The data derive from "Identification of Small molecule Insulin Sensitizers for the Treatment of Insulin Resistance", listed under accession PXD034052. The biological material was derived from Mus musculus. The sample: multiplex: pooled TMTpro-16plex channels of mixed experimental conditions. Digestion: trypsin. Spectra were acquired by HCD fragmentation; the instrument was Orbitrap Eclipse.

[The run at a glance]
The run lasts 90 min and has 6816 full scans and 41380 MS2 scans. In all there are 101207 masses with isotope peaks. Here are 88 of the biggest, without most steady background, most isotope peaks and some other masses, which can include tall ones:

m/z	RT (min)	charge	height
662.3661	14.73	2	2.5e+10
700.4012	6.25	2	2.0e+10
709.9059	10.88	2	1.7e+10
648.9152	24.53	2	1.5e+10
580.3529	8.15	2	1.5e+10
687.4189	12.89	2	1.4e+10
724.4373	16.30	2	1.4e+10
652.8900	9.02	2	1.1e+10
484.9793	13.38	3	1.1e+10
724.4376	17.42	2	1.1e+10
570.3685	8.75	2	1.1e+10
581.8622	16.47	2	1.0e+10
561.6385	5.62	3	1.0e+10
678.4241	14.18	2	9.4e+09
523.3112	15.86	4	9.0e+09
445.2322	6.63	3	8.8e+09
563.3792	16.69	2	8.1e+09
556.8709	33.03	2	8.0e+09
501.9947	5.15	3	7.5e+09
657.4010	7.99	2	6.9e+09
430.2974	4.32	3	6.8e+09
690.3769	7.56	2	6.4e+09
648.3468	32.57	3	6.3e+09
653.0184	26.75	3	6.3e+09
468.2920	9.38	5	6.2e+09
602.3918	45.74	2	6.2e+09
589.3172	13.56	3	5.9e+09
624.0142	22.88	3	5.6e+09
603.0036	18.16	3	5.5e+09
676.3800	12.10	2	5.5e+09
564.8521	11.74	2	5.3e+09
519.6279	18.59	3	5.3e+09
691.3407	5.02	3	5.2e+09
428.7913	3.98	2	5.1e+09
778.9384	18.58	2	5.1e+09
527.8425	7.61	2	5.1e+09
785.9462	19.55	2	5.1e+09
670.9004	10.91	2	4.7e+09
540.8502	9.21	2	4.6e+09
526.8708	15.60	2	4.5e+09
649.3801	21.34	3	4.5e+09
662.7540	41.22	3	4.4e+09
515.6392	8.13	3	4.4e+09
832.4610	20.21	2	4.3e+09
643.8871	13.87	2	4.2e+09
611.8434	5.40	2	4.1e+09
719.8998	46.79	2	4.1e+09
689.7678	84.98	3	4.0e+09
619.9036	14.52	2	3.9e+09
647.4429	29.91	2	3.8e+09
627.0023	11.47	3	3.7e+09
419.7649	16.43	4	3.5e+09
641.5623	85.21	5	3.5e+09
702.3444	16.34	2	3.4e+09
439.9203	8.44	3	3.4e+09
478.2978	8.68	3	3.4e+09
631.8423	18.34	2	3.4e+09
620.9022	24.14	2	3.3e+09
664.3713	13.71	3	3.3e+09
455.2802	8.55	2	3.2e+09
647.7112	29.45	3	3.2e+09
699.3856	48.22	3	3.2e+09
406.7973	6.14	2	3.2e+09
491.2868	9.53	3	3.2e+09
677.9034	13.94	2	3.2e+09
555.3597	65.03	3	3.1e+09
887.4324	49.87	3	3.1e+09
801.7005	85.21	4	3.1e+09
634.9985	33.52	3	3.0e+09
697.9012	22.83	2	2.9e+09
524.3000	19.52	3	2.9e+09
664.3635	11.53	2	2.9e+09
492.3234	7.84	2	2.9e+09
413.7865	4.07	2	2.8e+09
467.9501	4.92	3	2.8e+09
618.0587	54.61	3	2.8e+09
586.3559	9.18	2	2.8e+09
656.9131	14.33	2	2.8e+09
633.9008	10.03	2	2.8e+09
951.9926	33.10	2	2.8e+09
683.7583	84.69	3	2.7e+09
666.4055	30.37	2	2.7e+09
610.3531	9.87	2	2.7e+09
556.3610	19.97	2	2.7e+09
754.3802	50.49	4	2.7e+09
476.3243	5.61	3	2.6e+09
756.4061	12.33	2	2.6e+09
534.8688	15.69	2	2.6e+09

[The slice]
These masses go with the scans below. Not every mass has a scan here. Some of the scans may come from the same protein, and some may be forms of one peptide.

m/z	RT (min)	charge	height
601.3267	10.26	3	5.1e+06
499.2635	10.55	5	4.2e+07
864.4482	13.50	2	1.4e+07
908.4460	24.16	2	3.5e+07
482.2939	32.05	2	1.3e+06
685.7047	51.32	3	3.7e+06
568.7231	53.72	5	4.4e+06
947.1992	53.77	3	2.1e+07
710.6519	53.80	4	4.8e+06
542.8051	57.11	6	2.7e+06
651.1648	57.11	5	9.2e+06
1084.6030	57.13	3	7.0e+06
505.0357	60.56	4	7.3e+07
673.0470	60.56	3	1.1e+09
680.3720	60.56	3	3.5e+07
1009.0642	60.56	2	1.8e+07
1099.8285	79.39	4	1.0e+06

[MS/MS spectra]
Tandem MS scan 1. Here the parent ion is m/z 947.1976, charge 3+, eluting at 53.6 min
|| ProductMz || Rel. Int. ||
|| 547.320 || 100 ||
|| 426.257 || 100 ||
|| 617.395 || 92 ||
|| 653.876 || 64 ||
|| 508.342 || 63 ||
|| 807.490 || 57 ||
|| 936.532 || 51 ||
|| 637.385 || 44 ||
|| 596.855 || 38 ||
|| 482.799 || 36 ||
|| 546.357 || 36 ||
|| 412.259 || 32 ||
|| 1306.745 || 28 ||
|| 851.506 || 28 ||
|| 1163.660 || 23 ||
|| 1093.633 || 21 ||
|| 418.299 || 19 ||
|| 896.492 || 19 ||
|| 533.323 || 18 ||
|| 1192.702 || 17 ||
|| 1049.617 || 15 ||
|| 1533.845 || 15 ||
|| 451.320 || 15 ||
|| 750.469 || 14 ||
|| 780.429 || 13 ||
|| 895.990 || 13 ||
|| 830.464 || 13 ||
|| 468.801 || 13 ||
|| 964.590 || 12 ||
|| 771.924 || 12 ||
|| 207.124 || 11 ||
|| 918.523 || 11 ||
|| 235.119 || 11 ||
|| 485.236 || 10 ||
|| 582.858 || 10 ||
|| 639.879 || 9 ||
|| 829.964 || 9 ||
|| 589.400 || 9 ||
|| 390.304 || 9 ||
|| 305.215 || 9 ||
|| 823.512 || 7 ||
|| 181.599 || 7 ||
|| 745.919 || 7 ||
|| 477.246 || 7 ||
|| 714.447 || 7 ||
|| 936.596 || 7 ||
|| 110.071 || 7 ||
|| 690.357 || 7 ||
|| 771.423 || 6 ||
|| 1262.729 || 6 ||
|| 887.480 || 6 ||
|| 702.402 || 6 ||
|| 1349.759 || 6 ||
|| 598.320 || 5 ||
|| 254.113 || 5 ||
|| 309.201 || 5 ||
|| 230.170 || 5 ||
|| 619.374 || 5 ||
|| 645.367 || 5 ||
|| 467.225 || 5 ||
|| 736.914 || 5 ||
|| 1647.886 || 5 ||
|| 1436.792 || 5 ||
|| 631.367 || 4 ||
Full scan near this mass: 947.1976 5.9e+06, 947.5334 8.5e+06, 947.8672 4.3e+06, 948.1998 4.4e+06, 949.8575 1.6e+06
Ranked matches:
  (tmtpro)-IQAPHLEVNPSSVNIEGLEGK(tmtpro) [0.99]
Protein: AHNAK nucleoprotein (Ahnak, E9Q616)
Interpreted peaks:
immonium H 110.071
int(PH-CO) 207.124
int(PH) 235.119
tag ion 305.215
a1 390.304
b1 418.299
b5++ 426.257
y1 451.320
int(PHLE) 477.246
b6++ 482.799
int(PSSVN) 485.236
y2 508.342
b2 546.357
b7++ 547.320
a3 589.400
b8++ 596.855
int(PSSVNI) 598.320
b3 617.395
y3-H2O 619.374
y3 637.385
b9-NH3++ 645.367
b9++ 653.876
int(PHLEVN) 690.357
b10++ 702.402
b4 714.447
b11-H2O++ 736.914
b11++ 745.919
y4 750.469
b12-H2O++ 780.429
y5 807.490
a5 823.512
b13-H2O++ 829.964
b13-H2O++ isotope 830.464
b5 851.506
b14-NH3++ 887.480
b14++ 895.990
b14++ isotope 896.492
y6-H2O 918.523
y6 936.532
a6 936.596
b6 964.590
y7 1049.617
b7 1093.633
y8 1163.660
b8 1192.702
y9 1262.729
b9 1306.745
y10 1349.759
y11 1436.792
y12 1533.845
y13 1647.886

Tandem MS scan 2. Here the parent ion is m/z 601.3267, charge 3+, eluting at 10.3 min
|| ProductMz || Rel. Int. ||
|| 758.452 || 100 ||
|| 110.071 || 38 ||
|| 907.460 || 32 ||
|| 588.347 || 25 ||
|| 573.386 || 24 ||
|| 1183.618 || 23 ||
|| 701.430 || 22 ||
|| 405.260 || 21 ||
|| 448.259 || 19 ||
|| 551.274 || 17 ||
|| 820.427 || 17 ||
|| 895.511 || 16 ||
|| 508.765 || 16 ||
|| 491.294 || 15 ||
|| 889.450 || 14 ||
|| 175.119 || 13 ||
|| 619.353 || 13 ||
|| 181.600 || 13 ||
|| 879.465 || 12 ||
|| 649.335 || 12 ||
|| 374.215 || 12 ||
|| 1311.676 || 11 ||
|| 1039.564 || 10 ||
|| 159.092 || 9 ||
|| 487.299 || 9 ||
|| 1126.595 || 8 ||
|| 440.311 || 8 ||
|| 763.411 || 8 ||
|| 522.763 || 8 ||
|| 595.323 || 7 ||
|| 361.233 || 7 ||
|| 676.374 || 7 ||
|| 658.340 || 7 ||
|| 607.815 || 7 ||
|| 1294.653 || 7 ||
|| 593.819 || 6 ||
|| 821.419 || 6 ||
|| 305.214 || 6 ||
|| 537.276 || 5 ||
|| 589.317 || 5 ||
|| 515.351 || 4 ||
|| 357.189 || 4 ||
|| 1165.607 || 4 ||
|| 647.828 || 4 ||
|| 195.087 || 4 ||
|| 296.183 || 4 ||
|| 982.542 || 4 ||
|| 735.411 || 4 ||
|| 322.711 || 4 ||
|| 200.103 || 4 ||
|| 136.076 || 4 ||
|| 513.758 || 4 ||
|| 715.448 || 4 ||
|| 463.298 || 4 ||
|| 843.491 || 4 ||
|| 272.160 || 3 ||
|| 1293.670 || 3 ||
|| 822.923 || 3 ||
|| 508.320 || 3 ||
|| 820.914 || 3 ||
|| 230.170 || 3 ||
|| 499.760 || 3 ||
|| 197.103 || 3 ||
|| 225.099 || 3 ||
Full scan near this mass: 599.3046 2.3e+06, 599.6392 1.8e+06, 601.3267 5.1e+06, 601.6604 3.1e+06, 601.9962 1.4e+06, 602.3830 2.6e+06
Ranked matches:
  (tmtpro)-WQGSGSHGLTIAQR [0.99]
Protein: AHNAK nucleoprotein (Ahnak, E9Q616)
Interpreted peaks:
immonium H 110.071
immonium W 159.092
y1 175.119
int(HG) 195.087
int(SH-CO) 197.103
int(AQ) 200.103
int(SH) 225.099
int(GLT) 272.160
tag ion 305.214
y3-NH3 357.189
y3 374.215
y8++ 448.259
a1 463.298
y4 487.299
b1 491.294
b7-H2O++ 513.758
b7++ 522.763
b8++ 551.274
y5 588.347
precursor-H2O+++ 595.323
b9++ 607.815
b2 619.353
y13-NH3++ 647.828
b10-H2O++ 649.335
b10++ 658.340
b3 676.374
y6 701.430
a4 735.411
y7 758.452
b4 763.411
b5 820.427
a6 879.465
b6-H2O 889.450
y8 895.511
b6 907.460
y9 982.542
y10 1039.564
y11 1126.595
y12-H2O 1165.607
y12 1183.618
y13-H2O 1293.670
y13-NH3 1294.653
y13 1311.676

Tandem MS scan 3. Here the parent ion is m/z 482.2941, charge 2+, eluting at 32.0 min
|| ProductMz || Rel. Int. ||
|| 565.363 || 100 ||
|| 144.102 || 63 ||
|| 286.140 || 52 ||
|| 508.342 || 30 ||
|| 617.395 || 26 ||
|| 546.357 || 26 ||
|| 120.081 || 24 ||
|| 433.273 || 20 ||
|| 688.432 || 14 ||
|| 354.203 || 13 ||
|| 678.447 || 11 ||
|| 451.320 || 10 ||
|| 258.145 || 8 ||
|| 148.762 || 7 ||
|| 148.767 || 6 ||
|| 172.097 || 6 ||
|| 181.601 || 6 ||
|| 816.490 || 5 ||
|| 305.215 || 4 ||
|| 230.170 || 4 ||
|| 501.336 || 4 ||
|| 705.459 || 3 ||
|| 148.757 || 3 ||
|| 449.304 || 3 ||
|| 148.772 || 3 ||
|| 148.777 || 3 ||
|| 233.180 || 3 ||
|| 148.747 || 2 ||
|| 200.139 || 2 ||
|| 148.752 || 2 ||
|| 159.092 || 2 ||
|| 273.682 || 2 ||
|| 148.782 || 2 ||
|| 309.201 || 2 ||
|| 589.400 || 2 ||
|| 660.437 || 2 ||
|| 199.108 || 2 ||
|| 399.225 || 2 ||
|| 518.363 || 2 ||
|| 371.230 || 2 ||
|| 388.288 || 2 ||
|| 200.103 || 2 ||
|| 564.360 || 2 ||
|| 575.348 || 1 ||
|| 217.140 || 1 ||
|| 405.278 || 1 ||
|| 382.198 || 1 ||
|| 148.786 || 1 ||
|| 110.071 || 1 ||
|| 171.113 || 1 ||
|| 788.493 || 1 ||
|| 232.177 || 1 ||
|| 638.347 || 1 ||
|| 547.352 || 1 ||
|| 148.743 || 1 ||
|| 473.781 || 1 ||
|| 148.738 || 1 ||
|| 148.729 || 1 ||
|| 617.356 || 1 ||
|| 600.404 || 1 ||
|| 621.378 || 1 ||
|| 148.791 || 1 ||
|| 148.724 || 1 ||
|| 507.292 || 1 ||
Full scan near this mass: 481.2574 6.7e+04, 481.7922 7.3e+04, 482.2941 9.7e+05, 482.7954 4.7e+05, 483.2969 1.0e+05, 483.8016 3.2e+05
Ranked matches:
  GLDLGGK(tmtpro) [0.95]
Protein: AHNAK nucleoprotein (Ahnak, E9Q616)
Interpreted peaks:
b2 171.113
a3 258.145
b3 286.140
tag ion 305.215
a4 371.230
b4 399.225
y1 451.320
precursor-NH3++ 473.781
y2 508.342
y3-H2O 547.352
y3 565.363
y4-H2O 660.437
y4 678.447

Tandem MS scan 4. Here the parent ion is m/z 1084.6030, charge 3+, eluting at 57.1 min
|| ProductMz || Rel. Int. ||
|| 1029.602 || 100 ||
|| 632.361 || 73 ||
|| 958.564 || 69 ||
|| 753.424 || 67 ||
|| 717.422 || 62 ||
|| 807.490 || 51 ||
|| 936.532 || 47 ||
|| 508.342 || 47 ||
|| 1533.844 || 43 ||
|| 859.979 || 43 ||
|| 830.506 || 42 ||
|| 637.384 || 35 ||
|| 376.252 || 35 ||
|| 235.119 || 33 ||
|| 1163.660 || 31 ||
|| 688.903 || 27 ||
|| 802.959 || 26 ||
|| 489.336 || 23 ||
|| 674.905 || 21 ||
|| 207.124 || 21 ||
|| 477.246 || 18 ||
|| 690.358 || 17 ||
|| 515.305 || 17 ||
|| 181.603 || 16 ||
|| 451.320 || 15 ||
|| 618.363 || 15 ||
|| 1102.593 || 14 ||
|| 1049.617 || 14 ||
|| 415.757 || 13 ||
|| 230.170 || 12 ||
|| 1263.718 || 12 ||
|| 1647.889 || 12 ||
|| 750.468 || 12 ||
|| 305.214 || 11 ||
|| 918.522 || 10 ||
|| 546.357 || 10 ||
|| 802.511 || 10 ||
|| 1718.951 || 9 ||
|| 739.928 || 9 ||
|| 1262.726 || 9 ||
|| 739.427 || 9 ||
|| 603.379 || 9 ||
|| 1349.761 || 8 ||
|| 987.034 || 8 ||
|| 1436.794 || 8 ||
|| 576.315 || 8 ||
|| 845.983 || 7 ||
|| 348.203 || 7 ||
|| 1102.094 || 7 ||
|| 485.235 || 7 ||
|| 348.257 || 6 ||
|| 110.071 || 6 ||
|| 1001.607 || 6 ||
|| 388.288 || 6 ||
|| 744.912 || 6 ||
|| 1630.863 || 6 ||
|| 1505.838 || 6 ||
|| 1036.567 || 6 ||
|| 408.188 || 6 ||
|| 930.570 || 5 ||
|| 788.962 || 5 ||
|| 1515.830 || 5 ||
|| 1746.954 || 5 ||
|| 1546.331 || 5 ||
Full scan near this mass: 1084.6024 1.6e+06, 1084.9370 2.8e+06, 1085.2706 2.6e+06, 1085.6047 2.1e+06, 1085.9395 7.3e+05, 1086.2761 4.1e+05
Compared with scan 1, this peptide measures about 412.22 Da heavier. Shared peaks include that scan's y6, y7, y8, y9, y10, y11, y12 and y13. Moved by the same mass, divided by the ion's charge: that scan's b1 to 830.506 (b6 here), b2 to 958.564 (b7 here), b3 to 1029.602 (b8 here), b5 to 1263.718 (b10 here), b5++ to 632.361 (b10++ here).
Ranked matches:
  (tmtpro)-AIGGNIQAPHLEVNPSSVNIEGLEGK(tmtpro) [0.99]
Protein: AHNAK nucleoprotein (Ahnak, E9Q616)
Interpreted peaks:
immonium H 110.071
int(PH-CO) 207.124
int(PH) 235.119
tag ion 305.214
int(PHL) 348.203
a1 348.257
b1 376.252
y1 451.320
int(PHLE) 477.246
int(PSSVN) 485.235
b2 489.336
y2 508.342
b3 546.357
int(PHLEV) 576.315
b4 603.379
b10++ 632.361
y3 637.384
b11++ 688.903
int(PHLEVN) 690.358
b5 717.422
b12-NH3++ 744.912
y4 750.468
b12++ 753.424
a6 802.511
b13++ 802.959
y5 807.490
b6 830.506
b14++ 859.979
y6-H2O 918.522
a7 930.570
y6 936.532
b7 958.564
b17-NH3++ 987.034
a8 1001.607
b8 1029.602
b18-NH3++ 1036.567
y7 1049.617
b19++ 1102.094
b19++ isotope 1102.593
y8 1163.660
y9 1262.726
b10 1263.718
y10 1349.761
y11 1436.794
b12 1505.838
y12-H2O 1515.830
y12 1533.844
y13-NH3 1630.863
y13 1647.889
b14 1718.951
y14 1746.954

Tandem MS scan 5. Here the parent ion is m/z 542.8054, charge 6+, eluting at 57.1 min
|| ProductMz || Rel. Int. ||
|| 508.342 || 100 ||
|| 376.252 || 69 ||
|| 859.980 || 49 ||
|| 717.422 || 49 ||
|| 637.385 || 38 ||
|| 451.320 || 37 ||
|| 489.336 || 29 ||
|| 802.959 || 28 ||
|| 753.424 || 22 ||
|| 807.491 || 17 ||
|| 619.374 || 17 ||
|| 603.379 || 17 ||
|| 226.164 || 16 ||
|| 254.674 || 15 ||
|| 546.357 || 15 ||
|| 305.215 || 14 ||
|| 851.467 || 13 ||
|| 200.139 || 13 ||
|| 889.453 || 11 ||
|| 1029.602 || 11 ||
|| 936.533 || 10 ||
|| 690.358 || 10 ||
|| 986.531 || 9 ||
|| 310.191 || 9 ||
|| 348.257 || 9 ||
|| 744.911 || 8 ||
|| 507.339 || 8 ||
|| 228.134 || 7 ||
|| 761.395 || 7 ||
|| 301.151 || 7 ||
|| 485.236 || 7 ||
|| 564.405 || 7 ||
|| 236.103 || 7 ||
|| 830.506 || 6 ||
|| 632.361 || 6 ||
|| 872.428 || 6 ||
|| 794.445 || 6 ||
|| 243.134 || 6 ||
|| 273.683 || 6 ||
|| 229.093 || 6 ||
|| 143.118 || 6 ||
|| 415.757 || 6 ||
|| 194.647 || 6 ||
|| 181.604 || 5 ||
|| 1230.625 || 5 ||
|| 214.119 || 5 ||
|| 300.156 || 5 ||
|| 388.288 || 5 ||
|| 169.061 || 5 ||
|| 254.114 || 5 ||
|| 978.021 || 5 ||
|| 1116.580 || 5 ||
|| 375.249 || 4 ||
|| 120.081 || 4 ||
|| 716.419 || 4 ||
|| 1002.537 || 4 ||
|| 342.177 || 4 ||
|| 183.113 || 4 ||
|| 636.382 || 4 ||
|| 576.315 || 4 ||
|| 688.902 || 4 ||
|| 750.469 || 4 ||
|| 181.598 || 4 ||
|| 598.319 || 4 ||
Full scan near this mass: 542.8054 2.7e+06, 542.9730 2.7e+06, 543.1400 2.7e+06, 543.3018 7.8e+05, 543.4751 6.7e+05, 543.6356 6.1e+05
Same neutral mass as scan 4, at another charge and at about the same time. The peaks in common include scan 4's b13++, b14++, y1, y2, y3, y4, y5 and y6.
Ranked matches:
  (tmtpro)-AIGGNIQAPHLEVNPSSVNIEGLEGK(tmtpro) [0.99]
Protein: AHNAK nucleoprotein (Ahnak, E9Q616)
Interpreted peaks:
int(NI-CO) 200.139
int(VN) 214.119
y1++ 226.164
int(NI) 228.134
int(GGN) 229.093
int(LE) 243.134
y2++ 254.674
int(IEG) 300.156
int(SVN) 301.151
tag ion 305.215
y3-H2O++ 310.191
int(IGGN) 342.177
a1 348.257
b1 376.252
y1 451.320
int(PSSVN) 485.236
b2 489.336
y2 508.342
b3 546.357
int(PHLEV) 576.315
int(PSSVNI) 598.319
b4 603.379
y3-H2O 619.374
b10++ 632.361
y3 637.385
b11++ 688.902
int(PHLEVN) 690.358
b5 717.422
b12-NH3++ 744.911
y4 750.469
b12++ 753.424
b13-NH3++ 794.445
b13++ 802.959
y5 807.491
b6 830.506
b14-NH3++ 851.467
b14++ 859.980
y6 936.533
b17-H2O++ 986.531
b8 1029.602

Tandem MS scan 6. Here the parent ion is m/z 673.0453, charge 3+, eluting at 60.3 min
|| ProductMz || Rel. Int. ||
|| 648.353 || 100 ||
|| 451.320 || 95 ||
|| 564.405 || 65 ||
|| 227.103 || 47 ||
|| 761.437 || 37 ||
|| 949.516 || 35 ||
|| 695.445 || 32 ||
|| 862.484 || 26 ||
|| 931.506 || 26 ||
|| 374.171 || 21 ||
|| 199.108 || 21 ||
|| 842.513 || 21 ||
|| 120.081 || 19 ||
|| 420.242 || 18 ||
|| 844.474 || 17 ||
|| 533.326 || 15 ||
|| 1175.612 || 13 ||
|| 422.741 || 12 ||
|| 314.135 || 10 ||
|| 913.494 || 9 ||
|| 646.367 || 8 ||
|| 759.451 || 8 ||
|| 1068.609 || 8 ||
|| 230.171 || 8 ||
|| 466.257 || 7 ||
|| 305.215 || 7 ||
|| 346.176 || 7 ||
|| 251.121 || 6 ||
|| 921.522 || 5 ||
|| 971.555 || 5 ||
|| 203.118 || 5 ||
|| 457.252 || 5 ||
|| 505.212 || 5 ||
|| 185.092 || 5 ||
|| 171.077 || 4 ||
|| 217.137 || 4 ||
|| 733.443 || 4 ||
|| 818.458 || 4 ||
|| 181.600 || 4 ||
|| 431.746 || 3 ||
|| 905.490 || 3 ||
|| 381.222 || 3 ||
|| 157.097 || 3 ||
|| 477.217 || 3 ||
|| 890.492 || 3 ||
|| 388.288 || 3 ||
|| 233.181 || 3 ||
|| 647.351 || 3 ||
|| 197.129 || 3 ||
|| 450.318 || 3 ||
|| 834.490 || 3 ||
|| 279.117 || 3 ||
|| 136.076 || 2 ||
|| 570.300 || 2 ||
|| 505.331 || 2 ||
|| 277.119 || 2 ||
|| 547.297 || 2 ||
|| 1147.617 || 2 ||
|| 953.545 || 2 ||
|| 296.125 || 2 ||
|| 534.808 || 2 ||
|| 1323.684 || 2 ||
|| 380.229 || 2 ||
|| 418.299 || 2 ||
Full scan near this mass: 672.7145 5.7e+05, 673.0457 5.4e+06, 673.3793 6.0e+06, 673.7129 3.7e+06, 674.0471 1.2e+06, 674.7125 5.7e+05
Ranked matches:
  (tmtpro)-DIDITSPEFMIK(tmtpro) [0.99]
Protein: AHNAK nucleoprotein (Ahnak, E9Q616)
Interpreted peaks:
immonium F 120.081
int(SP-CO) 157.097
int(SP) 185.092
int(PE-CO) 199.108
int(PE) 227.103
int(FM-CO) 251.121
int(EF) 277.119
int(FM) 279.117
int(SPE-H2O) 296.125
tag ion 305.215
int(SPE) 314.135
int(PEF) 374.171
b1 420.242
y1 451.320
int(PEFM) 505.212
a2 505.331
b2 533.326
y6++ 534.808
y2 564.405
b3 648.353
y3 695.445
a4 733.443
b4 761.437
a5 834.490
y4 842.513
b5-H2O 844.474
b5 862.484
a6 921.522
b6-H2O 931.506
b6 949.516
y5-H2O 953.545
y5 971.555
y6 1068.609
a8 1147.617
b8 1175.612

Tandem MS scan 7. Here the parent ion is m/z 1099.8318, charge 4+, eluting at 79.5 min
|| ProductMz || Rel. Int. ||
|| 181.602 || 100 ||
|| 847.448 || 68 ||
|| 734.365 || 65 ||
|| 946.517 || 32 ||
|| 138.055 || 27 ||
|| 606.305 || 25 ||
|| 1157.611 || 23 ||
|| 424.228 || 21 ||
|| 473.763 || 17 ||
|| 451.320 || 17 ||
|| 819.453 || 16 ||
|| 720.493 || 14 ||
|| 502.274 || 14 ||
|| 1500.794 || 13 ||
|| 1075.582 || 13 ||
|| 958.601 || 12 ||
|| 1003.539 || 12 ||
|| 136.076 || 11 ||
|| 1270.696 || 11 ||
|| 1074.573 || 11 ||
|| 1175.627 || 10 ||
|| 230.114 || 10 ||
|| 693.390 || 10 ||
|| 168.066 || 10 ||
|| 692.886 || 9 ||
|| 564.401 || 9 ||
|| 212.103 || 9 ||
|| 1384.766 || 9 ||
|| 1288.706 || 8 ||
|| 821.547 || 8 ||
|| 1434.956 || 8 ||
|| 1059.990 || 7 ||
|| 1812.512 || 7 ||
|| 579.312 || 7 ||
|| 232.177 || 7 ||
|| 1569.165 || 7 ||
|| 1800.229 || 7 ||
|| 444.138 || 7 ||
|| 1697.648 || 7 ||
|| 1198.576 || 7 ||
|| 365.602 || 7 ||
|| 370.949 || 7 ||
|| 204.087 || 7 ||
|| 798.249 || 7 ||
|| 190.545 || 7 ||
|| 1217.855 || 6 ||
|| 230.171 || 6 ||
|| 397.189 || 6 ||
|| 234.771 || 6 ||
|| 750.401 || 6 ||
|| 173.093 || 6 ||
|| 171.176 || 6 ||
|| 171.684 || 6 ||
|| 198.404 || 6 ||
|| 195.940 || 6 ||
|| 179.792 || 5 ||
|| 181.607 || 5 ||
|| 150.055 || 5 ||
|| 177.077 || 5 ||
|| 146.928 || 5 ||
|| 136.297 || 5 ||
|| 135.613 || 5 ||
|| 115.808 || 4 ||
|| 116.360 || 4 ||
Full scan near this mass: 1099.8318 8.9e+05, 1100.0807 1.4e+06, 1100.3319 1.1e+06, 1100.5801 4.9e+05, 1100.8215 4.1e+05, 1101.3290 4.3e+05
Ranked matches:
  (tmtpro)-EGDQIVGATIYFDNLQSGEVTQLLNTMGHHTVGLK(tmtpro) at M+2 [0.70]
  (tmtpro)-EGDQIVGATIYFDNLQSGEVTQLLN(deam)TMGHHTVGLK(tmtpro) at M+1 [0.15]
Protein: AHNAK nucleoprotein (Ahnak, E9Q616)
Interpreted peaks (first sequence):
immonium Y 136.076
int(AT) 173.093
int(TQ-H2O) 212.103
int(TQ) 230.114
y1 451.320
y2 564.401
b3 606.305
y10++ 692.886
y10++ isotope 693.390
y4 720.493
b4 734.365
a5 819.453
y5 821.547
b5 847.448
b6 946.517
y6 958.601
b7 1003.539
b8 1074.573
b8 isotope 1075.582
b9-H2O 1157.611
b9 1175.627
b10-H2O 1270.696
b10 1288.706
y10 1384.766

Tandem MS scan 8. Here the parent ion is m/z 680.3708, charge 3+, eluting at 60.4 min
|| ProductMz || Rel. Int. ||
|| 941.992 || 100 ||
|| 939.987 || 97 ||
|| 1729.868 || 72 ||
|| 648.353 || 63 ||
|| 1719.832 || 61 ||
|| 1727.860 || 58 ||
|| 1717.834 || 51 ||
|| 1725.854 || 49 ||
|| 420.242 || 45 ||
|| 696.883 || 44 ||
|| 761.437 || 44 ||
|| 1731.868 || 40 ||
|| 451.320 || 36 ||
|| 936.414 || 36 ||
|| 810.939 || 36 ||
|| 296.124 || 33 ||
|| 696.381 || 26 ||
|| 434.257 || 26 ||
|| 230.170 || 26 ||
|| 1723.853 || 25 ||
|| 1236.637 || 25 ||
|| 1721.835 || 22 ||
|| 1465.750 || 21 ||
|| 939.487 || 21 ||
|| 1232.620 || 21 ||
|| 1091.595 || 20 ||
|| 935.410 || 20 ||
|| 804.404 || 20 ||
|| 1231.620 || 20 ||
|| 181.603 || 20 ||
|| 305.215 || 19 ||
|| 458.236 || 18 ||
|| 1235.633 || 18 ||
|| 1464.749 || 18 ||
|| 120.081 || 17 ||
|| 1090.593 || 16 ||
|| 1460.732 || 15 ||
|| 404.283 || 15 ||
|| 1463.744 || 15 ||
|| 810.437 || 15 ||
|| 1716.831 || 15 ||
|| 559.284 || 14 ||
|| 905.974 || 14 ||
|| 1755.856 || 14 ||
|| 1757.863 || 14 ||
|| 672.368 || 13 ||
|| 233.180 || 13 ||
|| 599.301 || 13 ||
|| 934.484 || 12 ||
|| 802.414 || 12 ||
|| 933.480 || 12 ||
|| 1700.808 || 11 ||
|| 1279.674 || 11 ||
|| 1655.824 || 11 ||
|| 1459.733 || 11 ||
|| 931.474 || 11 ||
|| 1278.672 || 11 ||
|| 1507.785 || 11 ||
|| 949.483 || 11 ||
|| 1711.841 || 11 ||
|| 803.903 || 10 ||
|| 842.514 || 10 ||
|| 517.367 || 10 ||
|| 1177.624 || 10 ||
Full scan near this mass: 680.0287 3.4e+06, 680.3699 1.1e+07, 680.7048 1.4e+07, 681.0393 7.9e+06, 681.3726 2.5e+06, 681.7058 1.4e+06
Compared with scan 6, this peptide measures about 21.98 Da heavier. The peaks in common include that scan's b1, b3, b4, y1 and y4. Moved by the same mass: scan 6's y6 to 1090.593.
Ranked matches:
  (tmtpro)-DIDITSPEFMIK(tmtpro) and a sodium ion in place of a proton (+21.982 Da), position not fixed by the fragments [0.90]
Protein: AHNAK nucleoprotein (Ahnak, E9Q616)
Interpreted peaks:
immonium F 120.081
tag ion 305.215
b1 420.242
y1 451.320
b3 648.353
y9++ 696.381
y9++ isotope 696.883
b4 761.437
y11++ 810.437
y4 842.514
y6 1090.593
y6 isotope 1091.595
y7 1177.624
y8 1278.672
y8 isotope 1279.674

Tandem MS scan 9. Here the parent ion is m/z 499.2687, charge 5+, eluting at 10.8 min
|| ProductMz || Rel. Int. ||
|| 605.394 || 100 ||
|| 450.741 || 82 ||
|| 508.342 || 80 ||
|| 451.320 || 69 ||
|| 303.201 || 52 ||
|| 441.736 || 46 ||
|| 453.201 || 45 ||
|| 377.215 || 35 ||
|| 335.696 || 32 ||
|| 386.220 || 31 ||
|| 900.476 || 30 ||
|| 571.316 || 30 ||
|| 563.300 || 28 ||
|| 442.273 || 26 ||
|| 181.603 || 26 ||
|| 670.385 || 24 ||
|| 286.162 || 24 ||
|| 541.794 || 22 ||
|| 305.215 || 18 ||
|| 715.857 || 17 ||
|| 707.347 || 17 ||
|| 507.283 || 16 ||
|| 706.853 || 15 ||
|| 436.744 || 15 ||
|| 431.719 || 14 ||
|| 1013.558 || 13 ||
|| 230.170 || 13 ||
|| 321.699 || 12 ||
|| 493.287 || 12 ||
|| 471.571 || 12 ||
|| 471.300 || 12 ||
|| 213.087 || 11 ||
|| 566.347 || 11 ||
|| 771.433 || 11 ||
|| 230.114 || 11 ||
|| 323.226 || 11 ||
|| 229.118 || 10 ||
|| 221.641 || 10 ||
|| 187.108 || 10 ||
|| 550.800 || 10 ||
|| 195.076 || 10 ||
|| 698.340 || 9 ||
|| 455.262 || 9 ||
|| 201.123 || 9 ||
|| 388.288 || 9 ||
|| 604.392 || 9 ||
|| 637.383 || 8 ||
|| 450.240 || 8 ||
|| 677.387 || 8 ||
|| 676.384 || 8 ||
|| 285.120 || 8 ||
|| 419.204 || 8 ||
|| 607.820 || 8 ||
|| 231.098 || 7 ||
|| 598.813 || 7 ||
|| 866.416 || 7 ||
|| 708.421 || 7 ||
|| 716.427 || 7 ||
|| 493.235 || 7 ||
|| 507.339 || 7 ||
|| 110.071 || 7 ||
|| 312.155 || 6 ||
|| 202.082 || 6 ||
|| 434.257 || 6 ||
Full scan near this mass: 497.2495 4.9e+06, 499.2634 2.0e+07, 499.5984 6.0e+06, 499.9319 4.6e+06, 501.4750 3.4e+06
Ranked matches:
  (tmtpro)-HEVTEISNTDVETQPGK(tmtpro) [0.99]
Protein: AHNAK nucleoprotein (Ahnak, E9Q616)
Interpreted peaks:
immonium H 110.071
int(VT) 201.123
int(SN) 202.082
int(TE-H2O) 213.087
b1++ 221.641
int(EV) 229.118
int(TQ) 230.114
int(TE) 231.098
b2++ 286.162
y3++ 303.201
tag ion 305.215
b3++ 335.696
b4-H2O++ 377.215
b4++ 386.220
b5-H2O++ 441.736
b1 442.273
b5++ 450.741
y1 451.320
b6++ 507.283
y2 508.342
b7-H2O++ 541.794
b7++ 550.800
b2 571.316
b8-H2O++ 598.813
y3 605.394
b8++ 607.820
b3 670.385
b10-H2O++ 706.853
b10-NH3++ 707.347
b10++ 715.857
y4-NH3 716.427
b4 771.433
b5 900.476
b6 1013.558

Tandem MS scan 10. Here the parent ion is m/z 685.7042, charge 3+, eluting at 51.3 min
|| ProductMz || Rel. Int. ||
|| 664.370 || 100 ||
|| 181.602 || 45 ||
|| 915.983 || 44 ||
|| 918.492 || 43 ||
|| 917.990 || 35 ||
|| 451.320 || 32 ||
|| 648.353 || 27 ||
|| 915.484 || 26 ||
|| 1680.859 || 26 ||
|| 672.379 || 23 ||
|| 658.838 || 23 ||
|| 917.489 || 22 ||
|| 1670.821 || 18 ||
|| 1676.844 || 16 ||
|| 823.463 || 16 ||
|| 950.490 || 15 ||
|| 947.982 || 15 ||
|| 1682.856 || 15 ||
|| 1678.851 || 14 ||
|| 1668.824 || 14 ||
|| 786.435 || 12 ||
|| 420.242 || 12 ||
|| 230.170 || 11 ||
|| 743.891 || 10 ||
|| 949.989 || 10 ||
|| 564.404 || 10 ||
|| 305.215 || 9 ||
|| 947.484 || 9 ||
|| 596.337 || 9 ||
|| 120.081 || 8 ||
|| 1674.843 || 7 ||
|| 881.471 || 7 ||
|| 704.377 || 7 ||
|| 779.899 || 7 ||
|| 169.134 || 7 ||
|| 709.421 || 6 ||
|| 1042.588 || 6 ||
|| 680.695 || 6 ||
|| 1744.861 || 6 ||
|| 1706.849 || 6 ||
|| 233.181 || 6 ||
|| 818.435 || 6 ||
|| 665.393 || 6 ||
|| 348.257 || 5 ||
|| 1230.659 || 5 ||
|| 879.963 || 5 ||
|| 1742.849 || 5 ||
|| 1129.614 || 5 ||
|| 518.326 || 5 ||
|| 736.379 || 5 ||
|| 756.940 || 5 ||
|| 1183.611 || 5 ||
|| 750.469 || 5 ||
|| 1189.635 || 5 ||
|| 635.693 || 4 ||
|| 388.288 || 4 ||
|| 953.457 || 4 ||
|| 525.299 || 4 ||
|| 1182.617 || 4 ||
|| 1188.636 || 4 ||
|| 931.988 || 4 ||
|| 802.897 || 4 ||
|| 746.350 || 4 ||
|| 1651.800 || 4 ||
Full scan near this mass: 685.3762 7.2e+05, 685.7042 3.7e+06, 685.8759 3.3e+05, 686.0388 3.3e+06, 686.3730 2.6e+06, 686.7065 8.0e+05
Ranked matches: unidentified

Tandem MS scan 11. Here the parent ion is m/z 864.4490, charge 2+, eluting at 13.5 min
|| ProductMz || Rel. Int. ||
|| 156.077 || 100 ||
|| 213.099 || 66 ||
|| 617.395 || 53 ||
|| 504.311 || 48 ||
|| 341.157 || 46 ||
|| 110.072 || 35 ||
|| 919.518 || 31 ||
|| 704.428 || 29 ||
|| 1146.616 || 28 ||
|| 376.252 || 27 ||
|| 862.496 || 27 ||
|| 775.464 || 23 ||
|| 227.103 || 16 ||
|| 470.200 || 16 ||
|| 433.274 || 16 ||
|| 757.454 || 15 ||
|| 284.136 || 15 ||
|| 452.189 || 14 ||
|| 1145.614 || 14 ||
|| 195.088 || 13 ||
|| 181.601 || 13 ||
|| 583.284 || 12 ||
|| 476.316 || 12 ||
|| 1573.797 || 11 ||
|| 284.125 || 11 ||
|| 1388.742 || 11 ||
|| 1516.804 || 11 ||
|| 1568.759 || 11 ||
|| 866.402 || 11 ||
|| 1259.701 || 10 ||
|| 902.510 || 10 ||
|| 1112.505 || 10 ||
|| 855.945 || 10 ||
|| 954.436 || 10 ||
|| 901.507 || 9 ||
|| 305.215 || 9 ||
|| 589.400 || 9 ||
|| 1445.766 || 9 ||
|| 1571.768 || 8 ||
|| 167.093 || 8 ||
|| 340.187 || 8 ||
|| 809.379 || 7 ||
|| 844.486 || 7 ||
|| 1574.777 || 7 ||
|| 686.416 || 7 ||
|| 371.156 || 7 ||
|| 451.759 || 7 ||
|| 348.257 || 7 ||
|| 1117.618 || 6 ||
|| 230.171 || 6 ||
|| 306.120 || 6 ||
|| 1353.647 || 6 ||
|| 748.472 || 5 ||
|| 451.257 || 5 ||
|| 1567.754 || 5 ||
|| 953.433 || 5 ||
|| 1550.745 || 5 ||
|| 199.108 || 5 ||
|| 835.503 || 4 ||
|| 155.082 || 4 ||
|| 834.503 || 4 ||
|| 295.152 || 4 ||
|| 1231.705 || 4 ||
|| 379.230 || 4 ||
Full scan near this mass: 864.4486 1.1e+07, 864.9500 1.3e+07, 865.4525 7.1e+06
Ranked matches:
  (tmtpro)-AGAISASGPELEGAGH [0.99]
Protein: AHNAK nucleoprotein (Ahnak, E9Q616)
Interpreted peaks:
immonium H 110.072
int(GP) 155.082
y1 156.077
y2-H2O 195.088
int(PE-CO) 199.108
y2 213.099
int(PE) 227.103
int(GPE) 284.125
y3 284.136
tag ion 305.215
int(PEL) 340.187
y4 341.157
a1 348.257
int(SGPE) 371.156
b1 376.252
b2 433.274
y5-H2O 452.189
y5 470.200
a3 476.316
b3 504.311
y6 583.284
a4 589.400
b4 617.395
b5-H2O 686.416
b5 704.428
b6-H2O 757.454
b6 775.464
y8 809.379
a7 834.503
a7 isotope 835.503
b7-H2O 844.486
b7 862.496
y9 866.402
b8-H2O 901.507
b8-H2O isotope 902.510
b8 919.518
y10 953.433
a10 1117.618
b10 1145.614

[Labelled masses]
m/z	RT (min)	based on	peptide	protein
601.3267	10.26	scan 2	(tmtpro)-WQGSGSHGLTIAQR	Ahnak
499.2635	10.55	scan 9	(tmtpro)-HEVTEISNTDVETQPGK(tmtpro)	Ahnak
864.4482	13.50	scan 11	(tmtpro)-AGAISASGPELEGAGH	Ahnak
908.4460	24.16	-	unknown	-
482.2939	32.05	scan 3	GLDLGGK(tmtpro)	Ahnak
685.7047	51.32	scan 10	unknown	-
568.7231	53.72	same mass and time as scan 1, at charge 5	(tmtpro)-IQAPHLEVNPSSVNIEGLEGK(tmtpro)	Ahnak
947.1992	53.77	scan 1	(tmtpro)-IQAPHLEVNPSSVNIEGLEGK(tmtpro)	Ahnak
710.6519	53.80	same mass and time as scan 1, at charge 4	(tmtpro)-IQAPHLEVNPSSVNIEGLEGK(tmtpro)	Ahnak
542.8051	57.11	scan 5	(tmtpro)-AIGGNIQAPHLEVNPSSVNIEGLEGK(tmtpro)	Ahnak
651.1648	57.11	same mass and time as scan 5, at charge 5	(tmtpro)-AIGGNIQAPHLEVNPSSVNIEGLEGK(tmtpro)	Ahnak
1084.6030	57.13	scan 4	(tmtpro)-AIGGNIQAPHLEVNPSSVNIEGLEGK(tmtpro)	Ahnak
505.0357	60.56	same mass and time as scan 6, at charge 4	(tmtpro)-DIDITSPEFMIK(tmtpro)	Ahnak
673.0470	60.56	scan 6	(tmtpro)-DIDITSPEFMIK(tmtpro)	Ahnak
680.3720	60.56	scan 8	(tmtpro)-DIDITSPEFMIK(tmtpro) + a sodium ion in place of a proton (+21.982 Da) (site open)	Ahnak
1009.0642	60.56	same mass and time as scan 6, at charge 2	(tmtpro)-DIDITSPEFMIK(tmtpro)	Ahnak
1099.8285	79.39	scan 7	(tmtpro)-EGDQIVGATIYFDNLQSGEVTQLLNTMGHHTVGLK(tmtpro) at M+2 (uncertain)	Ahnak

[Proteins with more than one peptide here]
- Scans 1, 2, 3, 4, 5, 6, 7, 8, 9 and 11: 8 peptides of AHNAK nucleoprotein (Ahnak, E9Q616). These scans cover residues 16-29, 52-86, 173-184, 188-204, 228-243, 266-272 and 350-375 of its 5656 residues.